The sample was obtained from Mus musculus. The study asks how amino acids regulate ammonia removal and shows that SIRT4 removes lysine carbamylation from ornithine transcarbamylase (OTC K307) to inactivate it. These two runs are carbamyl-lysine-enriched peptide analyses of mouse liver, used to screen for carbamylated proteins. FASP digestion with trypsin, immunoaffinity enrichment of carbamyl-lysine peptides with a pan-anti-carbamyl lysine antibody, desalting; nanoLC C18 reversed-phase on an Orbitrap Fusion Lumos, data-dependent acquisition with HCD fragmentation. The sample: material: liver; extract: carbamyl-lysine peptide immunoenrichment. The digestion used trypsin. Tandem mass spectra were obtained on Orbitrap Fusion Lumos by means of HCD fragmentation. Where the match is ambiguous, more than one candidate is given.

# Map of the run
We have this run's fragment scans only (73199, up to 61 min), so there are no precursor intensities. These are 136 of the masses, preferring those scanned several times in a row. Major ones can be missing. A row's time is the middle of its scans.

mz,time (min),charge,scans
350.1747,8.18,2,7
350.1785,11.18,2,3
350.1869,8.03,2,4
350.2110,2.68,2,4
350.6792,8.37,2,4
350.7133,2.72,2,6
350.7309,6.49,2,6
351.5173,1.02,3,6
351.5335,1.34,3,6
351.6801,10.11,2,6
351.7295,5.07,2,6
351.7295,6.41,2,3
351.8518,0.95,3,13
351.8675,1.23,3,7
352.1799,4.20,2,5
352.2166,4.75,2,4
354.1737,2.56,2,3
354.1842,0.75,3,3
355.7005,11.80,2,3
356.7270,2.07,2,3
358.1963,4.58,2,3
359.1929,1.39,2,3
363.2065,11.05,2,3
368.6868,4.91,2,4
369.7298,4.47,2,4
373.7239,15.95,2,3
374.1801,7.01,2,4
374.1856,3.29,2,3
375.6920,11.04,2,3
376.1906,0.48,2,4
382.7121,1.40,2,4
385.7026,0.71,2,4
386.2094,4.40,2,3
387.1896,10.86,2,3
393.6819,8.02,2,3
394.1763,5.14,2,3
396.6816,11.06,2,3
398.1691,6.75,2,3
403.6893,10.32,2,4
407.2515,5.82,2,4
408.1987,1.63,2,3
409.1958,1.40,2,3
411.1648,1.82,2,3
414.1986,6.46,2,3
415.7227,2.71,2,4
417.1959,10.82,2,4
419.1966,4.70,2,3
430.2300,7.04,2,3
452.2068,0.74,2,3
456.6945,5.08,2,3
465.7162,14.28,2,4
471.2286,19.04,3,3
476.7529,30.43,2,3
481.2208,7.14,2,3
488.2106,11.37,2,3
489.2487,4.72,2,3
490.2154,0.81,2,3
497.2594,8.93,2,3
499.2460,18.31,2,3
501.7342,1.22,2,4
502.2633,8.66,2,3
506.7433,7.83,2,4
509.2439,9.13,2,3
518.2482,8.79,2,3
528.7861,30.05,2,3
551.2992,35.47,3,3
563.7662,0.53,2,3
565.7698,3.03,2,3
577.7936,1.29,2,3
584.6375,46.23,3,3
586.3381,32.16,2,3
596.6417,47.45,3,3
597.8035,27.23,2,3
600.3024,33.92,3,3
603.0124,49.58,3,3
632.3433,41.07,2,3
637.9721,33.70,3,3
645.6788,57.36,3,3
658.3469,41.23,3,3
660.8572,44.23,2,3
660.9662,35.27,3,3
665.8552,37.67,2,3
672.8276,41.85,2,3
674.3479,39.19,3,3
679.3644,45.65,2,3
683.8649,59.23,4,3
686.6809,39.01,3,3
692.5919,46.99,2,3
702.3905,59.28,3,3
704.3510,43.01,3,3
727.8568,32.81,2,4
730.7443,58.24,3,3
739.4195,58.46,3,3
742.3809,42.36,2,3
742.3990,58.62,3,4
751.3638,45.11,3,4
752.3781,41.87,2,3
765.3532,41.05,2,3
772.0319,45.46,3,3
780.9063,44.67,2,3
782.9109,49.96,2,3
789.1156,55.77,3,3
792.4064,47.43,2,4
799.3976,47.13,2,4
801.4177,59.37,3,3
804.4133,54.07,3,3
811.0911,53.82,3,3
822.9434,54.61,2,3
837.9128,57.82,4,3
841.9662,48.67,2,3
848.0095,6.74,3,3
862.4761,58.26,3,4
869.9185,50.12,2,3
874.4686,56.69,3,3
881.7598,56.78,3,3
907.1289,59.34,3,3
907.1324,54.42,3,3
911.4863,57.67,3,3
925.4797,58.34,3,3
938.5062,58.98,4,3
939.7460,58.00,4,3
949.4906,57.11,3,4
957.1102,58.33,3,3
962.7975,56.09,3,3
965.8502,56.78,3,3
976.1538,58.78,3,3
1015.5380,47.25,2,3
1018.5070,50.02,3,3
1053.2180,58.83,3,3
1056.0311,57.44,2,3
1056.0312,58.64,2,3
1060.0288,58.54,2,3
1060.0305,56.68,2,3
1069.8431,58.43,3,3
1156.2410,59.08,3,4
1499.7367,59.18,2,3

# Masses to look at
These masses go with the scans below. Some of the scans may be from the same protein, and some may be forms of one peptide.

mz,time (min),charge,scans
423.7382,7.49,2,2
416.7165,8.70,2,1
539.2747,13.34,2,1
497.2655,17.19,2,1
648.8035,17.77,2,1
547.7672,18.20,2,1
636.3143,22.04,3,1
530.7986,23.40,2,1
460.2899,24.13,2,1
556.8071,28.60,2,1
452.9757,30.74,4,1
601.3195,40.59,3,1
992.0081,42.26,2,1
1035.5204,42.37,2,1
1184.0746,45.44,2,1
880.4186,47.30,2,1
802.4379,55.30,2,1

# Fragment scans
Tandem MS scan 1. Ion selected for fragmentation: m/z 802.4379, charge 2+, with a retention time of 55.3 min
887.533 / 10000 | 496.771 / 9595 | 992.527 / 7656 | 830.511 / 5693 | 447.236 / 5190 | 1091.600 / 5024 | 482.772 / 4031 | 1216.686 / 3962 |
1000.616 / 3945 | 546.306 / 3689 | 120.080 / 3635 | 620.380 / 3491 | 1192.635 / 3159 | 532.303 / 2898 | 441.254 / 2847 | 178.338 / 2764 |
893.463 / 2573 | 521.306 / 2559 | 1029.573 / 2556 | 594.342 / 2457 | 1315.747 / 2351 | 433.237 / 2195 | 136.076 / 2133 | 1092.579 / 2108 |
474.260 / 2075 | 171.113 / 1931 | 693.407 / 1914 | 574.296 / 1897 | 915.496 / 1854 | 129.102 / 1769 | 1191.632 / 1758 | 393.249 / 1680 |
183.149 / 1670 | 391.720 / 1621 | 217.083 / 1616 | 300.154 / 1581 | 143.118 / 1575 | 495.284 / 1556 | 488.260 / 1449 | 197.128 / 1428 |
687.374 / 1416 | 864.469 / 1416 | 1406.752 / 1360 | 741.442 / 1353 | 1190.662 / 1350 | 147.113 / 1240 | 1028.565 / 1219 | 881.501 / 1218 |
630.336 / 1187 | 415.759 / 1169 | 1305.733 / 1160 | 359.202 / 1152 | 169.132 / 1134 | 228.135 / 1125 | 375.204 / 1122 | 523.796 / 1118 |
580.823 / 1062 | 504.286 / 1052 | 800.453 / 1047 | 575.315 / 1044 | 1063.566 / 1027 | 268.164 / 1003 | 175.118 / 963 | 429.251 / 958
Likeliest peptide: GLELYLDLLSQPSR (confidence 90%)
From: Glutathione S-transferase theta-2 (Gstt2, Q61133)
Fragment annotation: {"y1 +R": 175.12, "y3 +PS": 359.20, "y5 +SQ": 574.30, "y6 +L": 687.37, "y7 +L": 800.45, "y8 +D": 915.50, "y9 +L": 1028.57, "y10 +Y": 1191.63, "b2 +GL": 171.11, "b3 +E": 300.15, "a2": 143.12, "imm Y": 136.08}

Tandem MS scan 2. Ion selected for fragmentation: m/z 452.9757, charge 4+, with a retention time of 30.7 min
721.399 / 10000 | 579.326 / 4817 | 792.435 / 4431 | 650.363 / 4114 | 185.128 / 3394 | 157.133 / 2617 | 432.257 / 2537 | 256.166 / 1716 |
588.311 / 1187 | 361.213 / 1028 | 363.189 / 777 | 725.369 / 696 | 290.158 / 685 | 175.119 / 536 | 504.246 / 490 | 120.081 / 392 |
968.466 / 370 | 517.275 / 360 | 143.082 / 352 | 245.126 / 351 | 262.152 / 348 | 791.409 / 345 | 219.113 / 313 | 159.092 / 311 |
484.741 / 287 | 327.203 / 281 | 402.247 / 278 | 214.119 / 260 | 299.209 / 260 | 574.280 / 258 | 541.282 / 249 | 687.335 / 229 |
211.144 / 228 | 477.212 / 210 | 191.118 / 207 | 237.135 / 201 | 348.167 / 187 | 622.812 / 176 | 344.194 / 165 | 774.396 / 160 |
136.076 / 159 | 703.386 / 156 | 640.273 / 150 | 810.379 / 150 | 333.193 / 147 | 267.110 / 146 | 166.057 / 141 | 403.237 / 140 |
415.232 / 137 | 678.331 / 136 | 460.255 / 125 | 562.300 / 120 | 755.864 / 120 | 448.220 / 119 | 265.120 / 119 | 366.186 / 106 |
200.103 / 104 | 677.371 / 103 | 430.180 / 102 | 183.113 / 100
Likeliest peptide: AQVHEYLGWHADNIR (confidence 90%)
From: Glutathione S-transferase theta-2 (Gstt2, Q61133)
Fragment annotation: {"y1 +R": 175.12, "y3 +NI": 402.25, "y4 +D": 517.28, "y5 +A": 588.31, "y6 +H": 725.37, "y6++": 363.19, "y8 +GW": 968.47, "y8++": 484.74, "y9++ +L": 541.28, "y10++ +Y": 622.81, "y11++ +E": 687.34, "y12++ +H": 755.86, "y12+++": 504.25, "b2 +AQ": 200.10, "y11-H2O++": 678.33, "imm Y": 136.08, "imm W": 159.09}
Probably mixed in: LAAAFAVSR, charge 2, m/z 453.26; its peaks: b2 185.13, b3 256.17, y2 262.15, b4 327.20, y4 432.26, y5 579.33, y6 650.36, y7 721.40, y8 792.44

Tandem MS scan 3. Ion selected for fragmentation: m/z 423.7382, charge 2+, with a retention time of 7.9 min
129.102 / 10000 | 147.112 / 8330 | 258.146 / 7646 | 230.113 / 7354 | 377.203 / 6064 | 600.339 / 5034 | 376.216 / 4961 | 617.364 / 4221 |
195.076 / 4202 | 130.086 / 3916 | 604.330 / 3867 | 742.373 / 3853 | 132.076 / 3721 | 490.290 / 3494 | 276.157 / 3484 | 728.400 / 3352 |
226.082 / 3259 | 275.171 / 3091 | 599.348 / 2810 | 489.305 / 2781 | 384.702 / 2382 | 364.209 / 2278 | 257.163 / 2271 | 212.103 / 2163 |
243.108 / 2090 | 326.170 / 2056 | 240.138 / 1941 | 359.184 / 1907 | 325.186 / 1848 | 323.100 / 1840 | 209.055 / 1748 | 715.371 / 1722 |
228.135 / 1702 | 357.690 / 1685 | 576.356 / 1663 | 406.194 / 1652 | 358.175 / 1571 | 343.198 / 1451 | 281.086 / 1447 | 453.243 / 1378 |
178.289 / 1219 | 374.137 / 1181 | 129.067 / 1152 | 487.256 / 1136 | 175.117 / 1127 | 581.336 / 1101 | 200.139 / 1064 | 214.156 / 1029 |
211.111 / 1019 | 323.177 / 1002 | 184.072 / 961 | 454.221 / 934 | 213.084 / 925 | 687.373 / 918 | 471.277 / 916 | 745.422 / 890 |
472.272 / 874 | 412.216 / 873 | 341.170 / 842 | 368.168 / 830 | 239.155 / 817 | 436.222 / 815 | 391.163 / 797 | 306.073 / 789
Likeliest peptide: TQQLTQK (confidence 99%)
From: Murinoglobulin-1 (Mug1, P28665) (or a close relative)
Fragment annotation: {"y1 +K": 147.11, "y2 +Q": 275.17, "y3 +T": 376.22, "y4 +L": 489.31, "y5 +Q": 617.36, "y6 +Q": 745.42, "b2 +TQ": 230.11, "b3 +Q": 358.18, "y1-H2O": 129.10, "y1-NH3": 130.09, "y2-H2O": 257.16, "y2-NH3": 258.15, "y4-NH3": 472.27, "y5-H2O": 599.35, "y5-NH3": 600.34, "y6-NH3": 728.40, "y6-H2O++": 364.21, "b2-H2O": 212.10, "b2-NH3": 213.08, "b4-H2O": 453.24, "internal-QLT-H2O": 325.19, "internal-QLT": 343.20}

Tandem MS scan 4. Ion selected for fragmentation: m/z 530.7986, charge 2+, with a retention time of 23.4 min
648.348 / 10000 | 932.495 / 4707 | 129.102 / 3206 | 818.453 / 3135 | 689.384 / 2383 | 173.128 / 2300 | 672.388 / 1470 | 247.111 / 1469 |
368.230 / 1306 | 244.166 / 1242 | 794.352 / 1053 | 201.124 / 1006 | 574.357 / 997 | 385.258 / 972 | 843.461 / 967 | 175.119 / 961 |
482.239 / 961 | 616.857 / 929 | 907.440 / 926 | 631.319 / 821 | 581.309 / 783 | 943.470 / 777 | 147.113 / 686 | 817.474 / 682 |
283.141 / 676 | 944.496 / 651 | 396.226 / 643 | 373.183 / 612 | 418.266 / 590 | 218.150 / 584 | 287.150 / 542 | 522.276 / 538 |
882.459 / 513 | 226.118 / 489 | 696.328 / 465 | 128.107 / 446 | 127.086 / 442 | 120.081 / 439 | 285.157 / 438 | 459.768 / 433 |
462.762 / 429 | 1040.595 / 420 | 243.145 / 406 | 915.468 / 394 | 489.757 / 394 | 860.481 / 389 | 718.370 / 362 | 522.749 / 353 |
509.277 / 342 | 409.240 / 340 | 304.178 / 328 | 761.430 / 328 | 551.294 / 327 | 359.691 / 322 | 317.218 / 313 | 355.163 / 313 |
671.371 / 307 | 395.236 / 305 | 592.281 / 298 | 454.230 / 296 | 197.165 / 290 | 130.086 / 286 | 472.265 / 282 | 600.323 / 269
Likeliest peptide: KNGIPFQTR (confidence 99%)
From: Glutathione S-transferase theta-2 (Gstt2, Q61133)
Fragment annotation: {"y1 +R": 175.12, "y4 +FQT": 551.29, "y5 +P": 648.35, "y6 +I": 761.43, "y7 +G": 818.45, "y8 +N": 932.50, "b2 +KN": 243.15, "y5-NH3": 631.32, "y8-NH3": 915.47, "b2-NH3": 226.12, "b3-NH3": 283.14, "b4-H2O": 395.24, "b4-NH3": 396.23, "internal-NGI": 285.16, "imm F": 120.08}

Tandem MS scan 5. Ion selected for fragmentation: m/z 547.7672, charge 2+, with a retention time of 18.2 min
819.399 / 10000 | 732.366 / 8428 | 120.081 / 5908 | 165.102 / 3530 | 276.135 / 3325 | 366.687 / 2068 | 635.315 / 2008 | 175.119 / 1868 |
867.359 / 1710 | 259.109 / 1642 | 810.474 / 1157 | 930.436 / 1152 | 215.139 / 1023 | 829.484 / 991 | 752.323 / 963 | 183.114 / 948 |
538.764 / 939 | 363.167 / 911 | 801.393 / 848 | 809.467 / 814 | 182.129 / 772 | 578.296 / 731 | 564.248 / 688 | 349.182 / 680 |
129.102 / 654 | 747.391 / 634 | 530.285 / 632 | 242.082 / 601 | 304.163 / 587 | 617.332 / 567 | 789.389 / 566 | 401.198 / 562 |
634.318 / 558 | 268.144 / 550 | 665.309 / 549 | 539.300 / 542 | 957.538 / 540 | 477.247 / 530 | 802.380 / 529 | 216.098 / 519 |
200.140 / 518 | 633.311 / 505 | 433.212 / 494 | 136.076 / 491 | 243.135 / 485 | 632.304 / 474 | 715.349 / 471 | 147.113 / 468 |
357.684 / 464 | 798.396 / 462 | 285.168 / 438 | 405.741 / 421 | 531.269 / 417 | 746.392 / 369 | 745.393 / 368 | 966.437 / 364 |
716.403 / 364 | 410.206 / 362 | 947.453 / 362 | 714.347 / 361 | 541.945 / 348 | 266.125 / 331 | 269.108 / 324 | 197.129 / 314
Likeliest peptide: FQSPGTQSSR (confidence 99%)
From: Aldehyde dehydrogenase family 16 member A1 (Aldh16a1, Q571I9)
Fragment annotation: {"y1 +R": 175.12, "y3 +SS": 349.18, "y4 +Q": 477.25, "y5 +T": 578.30, "y6 +G": 635.32, "y7 +P": 732.37, "y7++": 366.69, "y8 +S": 819.40, "y8++": 410.21, "y9 +Q": 947.45, "b2 +FQ": 276.14, "b3 +S": 363.17, "y7-H2O": 714.35, "y7-NH3": 715.35, "y7-H2O++": 357.68, "y8-H2O": 801.39, "y8-NH3": 802.38, "y8-H2O++": 401.20, "y9-NH3": 930.44, "b2-NH3": 259.11, "prec-H2O++": 538.76, "internal-QS": 216.10, "imm F": 120.08}

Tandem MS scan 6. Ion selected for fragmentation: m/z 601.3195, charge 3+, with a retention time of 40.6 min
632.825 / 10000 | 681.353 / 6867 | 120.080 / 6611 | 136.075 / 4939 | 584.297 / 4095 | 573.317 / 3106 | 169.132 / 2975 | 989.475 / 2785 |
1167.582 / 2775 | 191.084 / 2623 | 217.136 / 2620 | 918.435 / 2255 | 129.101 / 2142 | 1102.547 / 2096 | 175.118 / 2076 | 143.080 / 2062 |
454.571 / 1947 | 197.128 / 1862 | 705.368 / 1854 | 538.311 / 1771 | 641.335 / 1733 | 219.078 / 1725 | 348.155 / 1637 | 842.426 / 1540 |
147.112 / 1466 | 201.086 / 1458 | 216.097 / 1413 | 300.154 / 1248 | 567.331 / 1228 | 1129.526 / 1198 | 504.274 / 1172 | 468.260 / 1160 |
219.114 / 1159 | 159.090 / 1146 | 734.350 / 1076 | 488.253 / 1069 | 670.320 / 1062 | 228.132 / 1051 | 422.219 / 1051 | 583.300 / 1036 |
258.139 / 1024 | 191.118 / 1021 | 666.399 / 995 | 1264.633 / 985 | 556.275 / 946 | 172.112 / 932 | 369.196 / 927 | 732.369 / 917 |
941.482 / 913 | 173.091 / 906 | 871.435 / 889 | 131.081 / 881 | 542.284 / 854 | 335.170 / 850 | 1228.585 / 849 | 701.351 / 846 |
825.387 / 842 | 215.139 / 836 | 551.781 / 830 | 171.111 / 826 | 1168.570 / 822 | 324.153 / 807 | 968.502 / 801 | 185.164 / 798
Likeliest peptide: MLPVPPPEVHASMQLR (confidence 90%)
From: Glutathione S-transferase theta-2 (Gstt2, Q61133)
Fragment annotation: {"y1 +R": 175.12, "y6": 705.37, "y7 +H": 842.43, "y8 +V": 941.48, "y10 +PE": 1167.58, "y10++": 584.30, "y11 +P": 1264.63, "y11++": 632.83, "y12++ +P": 681.35, "b5": 538.31, "y7-NH3": 825.39, "a2": 217.14, "internal-PPE": 324.15}

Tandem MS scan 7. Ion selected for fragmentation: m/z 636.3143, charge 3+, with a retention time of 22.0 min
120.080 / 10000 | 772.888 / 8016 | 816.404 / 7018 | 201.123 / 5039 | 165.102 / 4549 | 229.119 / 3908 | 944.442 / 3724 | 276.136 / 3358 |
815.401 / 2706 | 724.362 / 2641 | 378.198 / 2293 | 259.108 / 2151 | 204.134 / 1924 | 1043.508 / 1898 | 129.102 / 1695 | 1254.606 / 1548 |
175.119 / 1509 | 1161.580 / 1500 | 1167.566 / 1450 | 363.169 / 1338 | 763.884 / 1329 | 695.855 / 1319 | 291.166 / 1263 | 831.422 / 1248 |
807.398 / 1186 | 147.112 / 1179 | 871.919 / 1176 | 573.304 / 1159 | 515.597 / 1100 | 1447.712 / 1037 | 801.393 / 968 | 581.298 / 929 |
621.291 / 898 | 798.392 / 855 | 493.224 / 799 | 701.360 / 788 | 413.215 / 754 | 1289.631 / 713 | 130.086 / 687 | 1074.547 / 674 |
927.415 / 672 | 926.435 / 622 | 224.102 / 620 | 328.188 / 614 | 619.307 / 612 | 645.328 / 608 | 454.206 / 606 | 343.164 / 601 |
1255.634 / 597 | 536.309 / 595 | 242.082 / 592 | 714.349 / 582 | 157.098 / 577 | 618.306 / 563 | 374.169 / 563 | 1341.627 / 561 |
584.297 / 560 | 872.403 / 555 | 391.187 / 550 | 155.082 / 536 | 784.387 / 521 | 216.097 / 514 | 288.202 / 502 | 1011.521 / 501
Against scan 5, the neutral mass is about 812.40 Da heavier. Recurring here: scan 5's b2 and b3. Shifted by that mass, divided by the ion's charge: scan 5's y3 to 1161.58 (y11 here), y4 to 1289.63 (y12 here), y6 to 1447.71 (y14 here), y7++ to 772.89 (y15++ here), y8++ to 816.40 (y16++ here).
Likeliest peptide: FQSPGTQSSRPIQDSSGK (confidence 99%)
From: Aldehyde dehydrogenase family 16 member A1 (Aldh16a1, Q571I9)
Fragment annotation: {"y1 +K": 147.11, "y2 +G": 204.13, "y3 +S": 291.17, "y4 +S": 378.20, "y5 +D": 493.22, "y6 +Q": 621.29, "y8 +PI": 831.42, "y10 +SR": 1074.55, "y11 +S": 1161.58, "y11++": 581.30, "y12 +Q": 1289.63, "y12++": 645.33, "y13++ +T": 695.86, "y14 +G": 1447.71, "y14++": 724.36, "y15++ +P": 772.89, "y15+++": 515.60, "y16++ +S": 816.40, "b2 +FQ": 276.14, "b3 +S": 363.17, "y1-H2O": 129.10, "y1-NH3": 130.09, "y15-H2O++": 763.88, "y16-H2O++": 807.40, "b2-NH3": 259.11, "b17-H2O++": 871.92, "b17-NH3++": 872.40, "internal-PG": 155.08, "internal-QS": 216.10, "internal-SPGT": 343.16, "internal-GTQS": 374.17, "imm F": 120.08}

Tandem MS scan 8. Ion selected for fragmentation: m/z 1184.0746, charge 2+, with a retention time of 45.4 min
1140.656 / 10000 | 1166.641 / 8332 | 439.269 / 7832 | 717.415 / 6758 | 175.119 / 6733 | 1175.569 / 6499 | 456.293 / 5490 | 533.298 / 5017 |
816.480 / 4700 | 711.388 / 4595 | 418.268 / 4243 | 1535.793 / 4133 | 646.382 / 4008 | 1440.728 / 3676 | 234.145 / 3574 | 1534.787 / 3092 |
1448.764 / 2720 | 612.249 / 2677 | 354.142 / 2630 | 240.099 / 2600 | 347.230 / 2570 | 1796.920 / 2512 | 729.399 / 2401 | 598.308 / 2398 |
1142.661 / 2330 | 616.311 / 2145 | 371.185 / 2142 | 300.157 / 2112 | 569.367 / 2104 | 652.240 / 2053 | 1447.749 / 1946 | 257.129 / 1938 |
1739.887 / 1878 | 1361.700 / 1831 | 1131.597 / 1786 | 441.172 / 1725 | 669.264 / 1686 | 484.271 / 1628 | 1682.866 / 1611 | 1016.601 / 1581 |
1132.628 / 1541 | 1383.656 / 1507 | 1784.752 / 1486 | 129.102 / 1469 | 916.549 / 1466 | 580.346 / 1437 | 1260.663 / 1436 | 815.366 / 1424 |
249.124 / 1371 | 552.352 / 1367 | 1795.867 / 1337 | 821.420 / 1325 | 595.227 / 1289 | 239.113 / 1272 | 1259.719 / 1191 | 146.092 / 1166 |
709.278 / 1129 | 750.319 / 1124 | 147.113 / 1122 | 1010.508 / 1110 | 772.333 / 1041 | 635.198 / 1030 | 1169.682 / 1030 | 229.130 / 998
Likeliest peptide: QQNSNGGFSSTQDTVVALDALSK (confidence 99%)
From: Murinoglobulin-1 (Mug1, P28665) (or a close relative)
Fragment annotation: {"y1 +K": 147.11, "y2 +S": 234.15, "y3 +L": 347.23, "y4 +A": 418.27, "y5 +D": 533.30, "y6 +L": 646.38, "y7 +A": 717.42, "y8 +V": 816.48, "y10 +TV": 1016.60, "y14": 1447.75, "y15 +S": 1534.79, "b2 +QQ": 257.13, "y1-H2O": 129.10, "b2-H2O": 239.11, "b2-NH3": 240.10, "b3-NH3": 354.14, "b4-NH3": 441.17, "b6-NH3": 612.25, "b7-NH3": 669.26, "a2": 229.13, "prec-NH3++": 1175.57, "internal-ALD": 300.16, "y14 iso1": 1448.76, "y15 iso1": 1535.79}

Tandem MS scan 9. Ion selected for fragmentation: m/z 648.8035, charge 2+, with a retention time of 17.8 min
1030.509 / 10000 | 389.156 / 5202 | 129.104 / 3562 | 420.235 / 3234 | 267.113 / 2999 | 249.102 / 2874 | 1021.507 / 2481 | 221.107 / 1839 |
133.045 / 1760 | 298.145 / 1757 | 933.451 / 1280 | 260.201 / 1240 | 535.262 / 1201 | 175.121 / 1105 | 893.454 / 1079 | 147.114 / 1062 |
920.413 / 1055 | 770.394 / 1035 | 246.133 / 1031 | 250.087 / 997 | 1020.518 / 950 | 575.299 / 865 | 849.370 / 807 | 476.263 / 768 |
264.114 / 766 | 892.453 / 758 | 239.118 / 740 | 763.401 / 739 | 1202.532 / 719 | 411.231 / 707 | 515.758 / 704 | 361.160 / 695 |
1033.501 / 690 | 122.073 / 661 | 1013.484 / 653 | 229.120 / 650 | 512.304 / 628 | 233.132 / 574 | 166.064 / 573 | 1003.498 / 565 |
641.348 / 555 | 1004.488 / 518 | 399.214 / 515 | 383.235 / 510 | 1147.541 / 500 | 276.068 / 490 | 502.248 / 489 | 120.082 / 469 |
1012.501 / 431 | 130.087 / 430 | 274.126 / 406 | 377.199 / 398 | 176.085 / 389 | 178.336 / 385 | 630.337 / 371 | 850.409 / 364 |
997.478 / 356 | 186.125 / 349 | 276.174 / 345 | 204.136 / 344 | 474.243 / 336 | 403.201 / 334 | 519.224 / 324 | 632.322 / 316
Likeliest peptide: EHPYEEIHSR (confidence 99%)
From: Cytidine monophosphate-N-acetylneuraminic acid hydroxylase (Cmah, Q61419)
Fragment annotation: {"y1 +R": 175.12, "y3 +HS": 399.21, "y4 +I": 512.30, "y5 +E": 641.35, "y6 +E": 770.39, "y7 +Y": 933.45, "y8 +P": 1030.51, "y8++": 515.76, "b2 +EH": 267.11, "y8-H2O": 1012.50, "y8-NH3": 1013.48, "b2-H2O": 249.10, "a2": 239.12}

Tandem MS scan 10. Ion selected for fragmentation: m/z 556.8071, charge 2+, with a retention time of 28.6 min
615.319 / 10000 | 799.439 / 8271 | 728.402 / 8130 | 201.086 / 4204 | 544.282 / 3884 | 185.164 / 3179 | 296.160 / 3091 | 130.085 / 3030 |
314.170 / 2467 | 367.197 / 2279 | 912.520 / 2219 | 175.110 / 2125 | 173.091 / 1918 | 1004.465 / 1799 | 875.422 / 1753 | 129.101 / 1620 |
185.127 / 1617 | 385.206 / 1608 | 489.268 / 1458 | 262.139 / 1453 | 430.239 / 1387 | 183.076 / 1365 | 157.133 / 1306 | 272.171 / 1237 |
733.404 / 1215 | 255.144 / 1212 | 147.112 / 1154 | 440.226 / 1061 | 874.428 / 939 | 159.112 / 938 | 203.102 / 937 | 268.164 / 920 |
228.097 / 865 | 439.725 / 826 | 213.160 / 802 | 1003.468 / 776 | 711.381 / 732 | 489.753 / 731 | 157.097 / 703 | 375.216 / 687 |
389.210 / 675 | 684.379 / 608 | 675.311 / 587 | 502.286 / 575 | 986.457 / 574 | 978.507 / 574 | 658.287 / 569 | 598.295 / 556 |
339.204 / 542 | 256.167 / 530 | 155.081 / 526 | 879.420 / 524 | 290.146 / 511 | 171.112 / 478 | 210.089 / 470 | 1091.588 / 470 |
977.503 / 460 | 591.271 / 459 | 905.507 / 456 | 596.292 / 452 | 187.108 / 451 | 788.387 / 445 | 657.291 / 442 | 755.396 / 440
Likeliest peptide: EALALANGTPR (confidence 99%)
From: Aldehyde dehydrogenase family 16 member A1 (Aldh16a1, Q571I9)
Fragment annotation: {"y2 +PR": 272.17, "y4 +GT": 430.24, "y5 +N": 544.28, "y6 +A": 615.32, "y7 +L": 728.40, "y8 +A": 799.44, "y9 +L": 912.52, "b2 +EA": 201.09, "b3 +L": 314.17, "b4 +A": 385.21, "y2-NH3": 255.14, "y6-NH3": 598.30, "y7-NH3": 711.38, "b2-H2O": 183.08, "b3-H2O": 296.16, "b4-H2O": 367.20, "a2": 173.09, "internal-AL-CO": 157.13, "internal-AL": 185.13, "internal-ALA": 256.17}

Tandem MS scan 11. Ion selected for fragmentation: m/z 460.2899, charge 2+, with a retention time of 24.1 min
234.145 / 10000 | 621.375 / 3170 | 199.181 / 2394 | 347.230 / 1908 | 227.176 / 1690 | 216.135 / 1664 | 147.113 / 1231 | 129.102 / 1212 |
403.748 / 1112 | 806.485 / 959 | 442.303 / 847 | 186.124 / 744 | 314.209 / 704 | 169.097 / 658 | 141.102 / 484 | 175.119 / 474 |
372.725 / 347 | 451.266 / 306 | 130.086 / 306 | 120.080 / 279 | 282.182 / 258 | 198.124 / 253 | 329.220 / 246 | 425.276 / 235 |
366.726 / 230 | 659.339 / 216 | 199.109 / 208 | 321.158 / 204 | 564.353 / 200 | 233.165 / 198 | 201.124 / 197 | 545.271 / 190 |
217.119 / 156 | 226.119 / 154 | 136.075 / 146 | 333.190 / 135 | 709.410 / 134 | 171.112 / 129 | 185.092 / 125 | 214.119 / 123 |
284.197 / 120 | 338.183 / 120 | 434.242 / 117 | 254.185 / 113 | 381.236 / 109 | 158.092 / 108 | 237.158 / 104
Likeliest peptide: IK[Carbamidomethyl]GILYR (confidence 90%)
From: ATP synthase F(1) complex subunit gamma, mitochondrial (Atp5f1c, Q91VR2)
Fragment annotation: {"y1 +R": 175.12, "y2 +Y": 338.18, "y3 +L": 451.27, "y4 +I": 564.35, "y5 +G": 621.38, "y6 +K[Carbamidomethyl]": 806.49, "y6++": 403.75, "y1-NH3": 158.09, "y2-NH3": 321.16, "y3-NH3": 434.24, "b2-NH3": 282.18, "internal-GIL": 284.20, "imm Y": 136.08}

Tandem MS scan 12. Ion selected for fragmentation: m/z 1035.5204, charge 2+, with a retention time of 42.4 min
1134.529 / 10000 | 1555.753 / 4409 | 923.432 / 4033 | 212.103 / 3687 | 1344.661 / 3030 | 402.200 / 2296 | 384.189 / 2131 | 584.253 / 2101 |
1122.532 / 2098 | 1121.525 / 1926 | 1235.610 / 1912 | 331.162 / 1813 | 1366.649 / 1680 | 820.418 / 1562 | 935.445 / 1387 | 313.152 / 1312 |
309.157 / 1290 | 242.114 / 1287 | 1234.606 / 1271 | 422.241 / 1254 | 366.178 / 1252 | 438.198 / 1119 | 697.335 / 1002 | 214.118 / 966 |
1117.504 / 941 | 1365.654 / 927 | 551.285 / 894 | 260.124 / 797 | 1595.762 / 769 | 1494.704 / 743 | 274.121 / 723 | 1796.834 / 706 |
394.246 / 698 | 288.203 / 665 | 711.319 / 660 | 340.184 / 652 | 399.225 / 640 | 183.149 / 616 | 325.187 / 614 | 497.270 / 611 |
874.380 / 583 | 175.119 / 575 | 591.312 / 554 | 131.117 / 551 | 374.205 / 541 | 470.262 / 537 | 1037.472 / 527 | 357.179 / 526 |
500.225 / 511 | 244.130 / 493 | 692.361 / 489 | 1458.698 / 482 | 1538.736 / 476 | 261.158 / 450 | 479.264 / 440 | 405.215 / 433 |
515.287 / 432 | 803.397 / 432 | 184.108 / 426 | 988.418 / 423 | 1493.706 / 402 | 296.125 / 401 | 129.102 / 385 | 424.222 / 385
Likeliest peptide: STAAALPNPIPNPEIC[Carbamidomethyl]YNK (confidence 99%)
From: Aldehyde dehydrogenase X, mitochondrial (Aldh1b1, Q9CZS1)
Fragment annotation: {"y2 +NK": 261.16, "y3 +Y": 424.22, "y4 +C[Carbamidomethyl]": 584.25, "y5 +I": 697.34, "y7 +PE": 923.43, "y8 +N": 1037.47, "y9 +P": 1134.53, "y11 +PI": 1344.66, "y12 +N": 1458.70, "y13 +P": 1555.75, "b3 +STA": 260.12, "b4 +A": 331.16, "b5 +A": 402.20, "b6 +L": 515.29, "y1-H2O": 129.10, "y2-NH3": 244.13, "y9-NH3": 1117.50, "y13-NH3": 1538.74, "b3-H2O": 242.11, "b4-H2O": 313.15, "b5-H2O": 384.19, "b6-H2O": 497.27, "a5": 374.21, "internal-PN-CO": 184.11, "internal-PN": 212.10, "internal-AAA": 214.12, "internal-IC[Carbamidomethyl]": 274.12, "internal-PNP": 309.16, "internal-LPN": 325.19, "internal-LPNP": 422.24, "internal-PNPE": 438.20, "internal-PNPEI": 551.29, "internal-PNPEIC[Carbamidomethyl]": 711.32}

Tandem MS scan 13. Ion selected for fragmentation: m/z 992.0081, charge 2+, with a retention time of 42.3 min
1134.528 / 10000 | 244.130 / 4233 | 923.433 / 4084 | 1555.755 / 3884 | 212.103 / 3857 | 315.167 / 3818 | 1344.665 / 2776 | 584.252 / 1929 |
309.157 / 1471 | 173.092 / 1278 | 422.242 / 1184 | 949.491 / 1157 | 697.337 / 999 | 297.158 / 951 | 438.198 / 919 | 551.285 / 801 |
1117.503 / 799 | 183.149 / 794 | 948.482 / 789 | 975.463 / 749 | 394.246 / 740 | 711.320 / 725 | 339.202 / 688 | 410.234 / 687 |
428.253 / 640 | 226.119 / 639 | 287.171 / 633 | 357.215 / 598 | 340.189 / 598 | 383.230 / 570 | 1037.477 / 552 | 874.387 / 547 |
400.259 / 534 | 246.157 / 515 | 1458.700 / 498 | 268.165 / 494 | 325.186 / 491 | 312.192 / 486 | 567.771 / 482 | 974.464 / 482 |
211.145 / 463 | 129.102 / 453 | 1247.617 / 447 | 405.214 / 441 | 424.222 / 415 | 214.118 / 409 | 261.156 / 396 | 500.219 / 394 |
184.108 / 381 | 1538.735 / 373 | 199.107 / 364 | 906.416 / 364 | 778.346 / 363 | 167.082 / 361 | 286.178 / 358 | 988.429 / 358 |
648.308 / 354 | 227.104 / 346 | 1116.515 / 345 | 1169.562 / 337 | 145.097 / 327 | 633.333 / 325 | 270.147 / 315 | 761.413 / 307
Relative to scan 12, this peptide measures about 87.02 Da lighter. Recurring here: scan 12's y4, y5, y7, y8, y9, y11, y12 and y13. Moved by the same mass: that scan's b4 to 244.13 (b3 here), b5 to 315.17 (b4 here), b6 to 428.25 (b5 here).
Likeliest peptide: TAAALPNPIPNPEIC[Carbamidomethyl]YNK (confidence 99%)
From: Aldehyde dehydrogenase X, mitochondrial (Aldh1b1, Q9CZS1)
Fragment annotation: {"y2 +NK": 261.16, "y3 +Y": 424.22, "y4 +C[Carbamidomethyl]": 584.25, "y5 +I": 697.34, "y7 +PE": 923.43, "y8 +N": 1037.48, "y9 +P": 1134.53, "y9++": 567.77, "y10 +I": 1247.62, "y11 +P": 1344.67, "y12 +N": 1458.70, "y13 +P": 1555.76, "b2 +TA": 173.09, "b3 +A": 244.13, "b4 +A": 315.17, "b5 +L": 428.25, "y1-H2O": 129.10, "y7-NH3": 906.42, "y9-H2O": 1116.52, "y9-NH3": 1117.50, "y13-NH3": 1538.74, "b3-H2O": 226.12, "b4-H2O": 297.16, "a2": 145.10, "a4": 287.17, "a5": 400.26, "internal-LP-CO": 183.15, "internal-PN-CO": 184.11, "internal-PE-CO": 199.11, "internal-LP": 211.15, "internal-PN": 212.10, "internal-AAA": 214.12, "internal-PE": 227.10, "internal-PNP": 309.16, "internal-LPN": 325.19, "internal-PEI": 340.19, "internal-LPNP": 422.24, "internal-PNPE": 438.20, "internal-PEIC[Carbamidomethyl]": 500.22, "internal-PNPEI": 551.29, "internal-PNPEIC[Carbamidomethyl]": 711.32}

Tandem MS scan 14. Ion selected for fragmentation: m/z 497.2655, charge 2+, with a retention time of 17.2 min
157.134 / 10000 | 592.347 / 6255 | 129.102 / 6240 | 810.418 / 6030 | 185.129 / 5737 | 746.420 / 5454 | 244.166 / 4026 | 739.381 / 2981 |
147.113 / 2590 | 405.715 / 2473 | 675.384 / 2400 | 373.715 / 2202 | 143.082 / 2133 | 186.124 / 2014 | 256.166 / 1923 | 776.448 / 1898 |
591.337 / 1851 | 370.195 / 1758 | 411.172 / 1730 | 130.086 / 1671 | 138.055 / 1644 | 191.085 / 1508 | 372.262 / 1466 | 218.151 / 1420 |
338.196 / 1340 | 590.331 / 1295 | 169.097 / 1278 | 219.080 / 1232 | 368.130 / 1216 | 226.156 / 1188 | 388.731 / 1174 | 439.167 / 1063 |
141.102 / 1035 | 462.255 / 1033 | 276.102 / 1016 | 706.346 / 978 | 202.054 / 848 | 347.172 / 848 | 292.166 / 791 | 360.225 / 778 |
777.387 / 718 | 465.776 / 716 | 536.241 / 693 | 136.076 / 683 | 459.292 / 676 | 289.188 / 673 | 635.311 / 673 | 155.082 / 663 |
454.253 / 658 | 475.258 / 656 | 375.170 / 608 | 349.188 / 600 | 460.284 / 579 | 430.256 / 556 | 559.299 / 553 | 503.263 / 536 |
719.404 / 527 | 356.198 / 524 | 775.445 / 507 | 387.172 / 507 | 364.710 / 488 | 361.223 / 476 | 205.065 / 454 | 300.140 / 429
Likeliest peptide: SMK[Carbamidomethyl]MVAAAK (confidence 40%)
From: ATP synthase F(1) complex subunit gamma, mitochondrial (Atp5f1c, Q91VR2), if the peptide is right
Fragment annotation: {"y1 +K": 147.11, "y2 +A": 218.15, "y3 +A": 289.19, "y4 +A": 360.23, "y5 +V": 459.29, "y6 +M": 590.33, "y7 +K[Carbamidomethyl]": 775.45, "b2 +SM": 219.08, "y1-H2O": 129.10, "y1-NH3": 130.09, "b3-NH3": 387.17, "a2": 191.09}

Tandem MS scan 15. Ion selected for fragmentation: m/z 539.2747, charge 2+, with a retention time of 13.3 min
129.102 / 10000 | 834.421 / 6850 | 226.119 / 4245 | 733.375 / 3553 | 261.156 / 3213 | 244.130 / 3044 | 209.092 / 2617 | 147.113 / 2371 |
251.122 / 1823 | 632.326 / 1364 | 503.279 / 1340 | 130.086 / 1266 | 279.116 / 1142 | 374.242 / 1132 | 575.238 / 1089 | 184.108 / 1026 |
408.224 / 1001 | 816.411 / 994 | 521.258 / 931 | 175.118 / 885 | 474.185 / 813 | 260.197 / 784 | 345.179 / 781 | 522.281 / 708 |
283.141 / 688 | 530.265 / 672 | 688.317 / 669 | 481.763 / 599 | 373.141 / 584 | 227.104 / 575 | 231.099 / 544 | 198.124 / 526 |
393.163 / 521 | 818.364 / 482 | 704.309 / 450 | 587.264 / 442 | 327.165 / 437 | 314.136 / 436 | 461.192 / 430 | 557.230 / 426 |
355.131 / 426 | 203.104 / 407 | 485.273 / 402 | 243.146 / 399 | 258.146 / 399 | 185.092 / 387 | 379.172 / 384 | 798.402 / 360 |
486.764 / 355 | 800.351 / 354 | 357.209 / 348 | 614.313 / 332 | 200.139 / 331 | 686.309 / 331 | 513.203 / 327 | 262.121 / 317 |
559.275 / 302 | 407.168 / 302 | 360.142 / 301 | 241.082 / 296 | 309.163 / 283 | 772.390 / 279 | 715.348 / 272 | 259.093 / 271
Likeliest peptide: DKTTEENIK (confidence 99%)
From: Hsc70-interacting protein (St13, Q99L47)
Fragment annotation: {"y1 +K": 147.11, "y2 +I": 260.20, "y3 +N": 374.24, "y4 +E": 503.28, "y5 +E": 632.33, "y6 +T": 733.38, "y7 +T": 834.42, "y8++ +K": 481.76, "b2 +DK": 244.13, "b3 +T": 345.18, "b6 +TEE": 704.31, "b7 +N": 818.36, "y1-H2O": 129.10, "y1-NH3": 130.09, "y3-NH3": 357.21, "y4-H2O": 485.27, "y5-H2O": 614.31, "y7-H2O": 816.41, "b2-H2O": 226.12, "b2-NH3": 227.10, "b3-H2O": 327.17, "b6-H2O": 686.31, "b7-H2O": 800.35, "prec-H2O++": 530.27, "internal-TT-H2O": 185.09, "internal-TT": 203.10, "internal-TE": 231.10, "internal-EE-H2O": 241.08, "internal-EE": 259.09, "internal-TEE": 360.14, "internal-TTEE": 461.19, "internal-TEEN": 474.19}

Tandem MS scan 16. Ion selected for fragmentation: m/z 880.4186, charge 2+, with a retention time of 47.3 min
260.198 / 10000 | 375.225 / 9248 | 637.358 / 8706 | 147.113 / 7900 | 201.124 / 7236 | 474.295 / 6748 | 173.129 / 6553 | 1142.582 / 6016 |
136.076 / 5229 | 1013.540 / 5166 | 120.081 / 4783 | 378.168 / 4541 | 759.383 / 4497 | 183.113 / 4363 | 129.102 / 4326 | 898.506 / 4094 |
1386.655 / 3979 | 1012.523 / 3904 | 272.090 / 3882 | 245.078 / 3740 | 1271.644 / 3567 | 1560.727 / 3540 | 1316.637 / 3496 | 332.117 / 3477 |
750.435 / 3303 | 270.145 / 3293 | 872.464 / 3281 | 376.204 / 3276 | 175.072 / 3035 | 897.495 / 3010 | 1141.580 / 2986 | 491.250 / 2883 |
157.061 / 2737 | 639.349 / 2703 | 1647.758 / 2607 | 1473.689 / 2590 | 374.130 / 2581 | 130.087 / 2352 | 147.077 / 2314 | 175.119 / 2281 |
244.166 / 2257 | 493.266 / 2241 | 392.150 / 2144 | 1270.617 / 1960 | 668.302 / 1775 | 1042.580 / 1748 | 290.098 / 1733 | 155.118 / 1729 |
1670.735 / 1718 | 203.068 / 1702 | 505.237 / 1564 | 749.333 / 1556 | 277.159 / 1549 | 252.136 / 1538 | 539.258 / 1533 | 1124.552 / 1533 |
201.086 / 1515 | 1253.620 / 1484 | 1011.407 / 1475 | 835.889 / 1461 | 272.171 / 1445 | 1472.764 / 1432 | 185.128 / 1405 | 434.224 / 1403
Likeliest peptide: LSSSDEEDFLYVDIK (confidence 99%)
From: Murinoglobulin-1 (Mug1, P28665)
Fragment annotation: {"y1 +K": 147.11, "y2 +I": 260.20, "y3 +D": 375.23, "y4 +V": 474.30, "y5 +Y": 637.36, "y6 +L": 750.44, "y8 +DF": 1012.52, "y9 +E": 1141.58, "y10 +E": 1270.62, "b2 +LS": 201.12, "y1-H2O": 129.10, "y1-NH3": 130.09, "y9-NH3": 1124.55, "b2-H2O": 183.11, "b3-H2O": 270.15, "a2": 173.13, "internal-SS-CO": 147.08, "internal-SS-H2O": 157.06, "internal-SS": 175.07, "internal-SD": 203.07, "internal-DE": 245.08, "internal-SSD-H2O": 272.09, "internal-SSD": 290.10, "internal-YVD": 378.17, "internal-LYVD": 491.25, "imm F": 120.08, "imm Y": 136.08}

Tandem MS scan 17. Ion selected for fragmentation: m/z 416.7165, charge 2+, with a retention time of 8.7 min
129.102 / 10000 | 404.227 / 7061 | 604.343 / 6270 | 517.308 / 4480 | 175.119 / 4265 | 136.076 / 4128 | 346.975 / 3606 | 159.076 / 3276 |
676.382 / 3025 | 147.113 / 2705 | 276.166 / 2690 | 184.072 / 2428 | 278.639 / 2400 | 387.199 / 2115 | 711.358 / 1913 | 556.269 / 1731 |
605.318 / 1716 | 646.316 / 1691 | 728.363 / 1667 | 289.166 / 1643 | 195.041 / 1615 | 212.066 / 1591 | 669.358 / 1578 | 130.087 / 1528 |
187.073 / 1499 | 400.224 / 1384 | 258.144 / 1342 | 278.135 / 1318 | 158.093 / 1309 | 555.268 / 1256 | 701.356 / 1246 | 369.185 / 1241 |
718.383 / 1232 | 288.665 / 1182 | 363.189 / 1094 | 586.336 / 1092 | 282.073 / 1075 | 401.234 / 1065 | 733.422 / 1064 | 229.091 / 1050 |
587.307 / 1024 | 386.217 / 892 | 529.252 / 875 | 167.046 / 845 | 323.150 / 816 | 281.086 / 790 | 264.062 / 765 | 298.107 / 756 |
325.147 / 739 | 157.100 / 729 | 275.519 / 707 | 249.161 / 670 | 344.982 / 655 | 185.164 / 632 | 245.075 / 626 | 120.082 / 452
Likeliest peptide: NNSIQTR (confidence 99%)
From: Syntaxin-16 (Stx16, Q8BVI5)
Fragment annotation: {"y1 +R": 175.12, "y2 +T": 276.17, "y3 +Q": 404.23, "y4 +I": 517.31, "y5 +S": 604.34, "y6 +N": 718.38, "b2 +NN": 229.09, "y1-NH3": 158.09, "y3-H2O": 386.22, "y3-NH3": 387.20, "y5-H2O": 586.34, "y5-NH3": 587.31, "y6-NH3": 701.36, "b2-NH3": 212.07}

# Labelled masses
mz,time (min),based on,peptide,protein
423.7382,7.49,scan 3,TQQLTQK,Mug1 (or a close relative)
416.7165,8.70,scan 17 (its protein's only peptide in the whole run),NNSIQTR,Stx16 (rests on one peptide)
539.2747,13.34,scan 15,DKTTEENIK,St13
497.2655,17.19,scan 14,SMK[Carbamidomethyl]MVAAAK (only a guess),"Atp5f1c, if the peptide is right"
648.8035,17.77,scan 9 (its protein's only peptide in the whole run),EHPYEEIHSR,Cmah (rests on one peptide)
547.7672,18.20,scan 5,FQSPGTQSSR,Aldh16a1
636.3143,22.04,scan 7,FQSPGTQSSRPIQDSSGK,Aldh16a1
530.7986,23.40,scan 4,KNGIPFQTR,Gstt2
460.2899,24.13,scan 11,IK[Carbamidomethyl]GILYR,Atp5f1c
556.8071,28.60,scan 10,EALALANGTPR,Aldh16a1
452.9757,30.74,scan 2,AQVHEYLGWHADNIR,Gstt2
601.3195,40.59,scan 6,MLPVPPPEVHASMQLR,Gstt2
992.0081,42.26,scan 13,TAAALPNPIPNPEIC[Carbamidomethyl]YNK,Aldh1b1
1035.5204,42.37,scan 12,STAAALPNPIPNPEIC[Carbamidomethyl]YNK,Aldh1b1
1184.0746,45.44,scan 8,QQNSNGGFSSTQDTVVALDALSK,Mug1 (or a close relative)
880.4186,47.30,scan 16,LSSSDEEDFLYVDIK,Mug1
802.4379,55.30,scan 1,GLELYLDLLSQPSR,Gstt2

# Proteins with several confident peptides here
- Scans 1, 2, 4 and 6: 4 peptides of Glutathione S-transferase theta-2 (Gstt2, Q61133). These scans cover residues 2-15, 23-31, 93-107 and 224-239 of its 244 residues.
- Scans 3, 8 and 16: 3 peptides of Murinoglobulin-1 (Mug1, P28665). These scans cover residues 94-108, 995-1001 and 1243-1265 of its 1476 residues. 2 of the peptides could also come from a close relative.
- Scans 5, 7 and 10: 3 peptides of Aldehyde dehydrogenase family 16 member A1 (Aldh16a1, Q571I9). These scans cover residues 414-424 and 536-553 of its 802 residues.
- Scans 12 and 13: 2 peptides of Aldehyde dehydrogenase X, mitochondrial (Aldh1b1, Q9CZS1). These scans cover residues 22-40 of its 519 residues.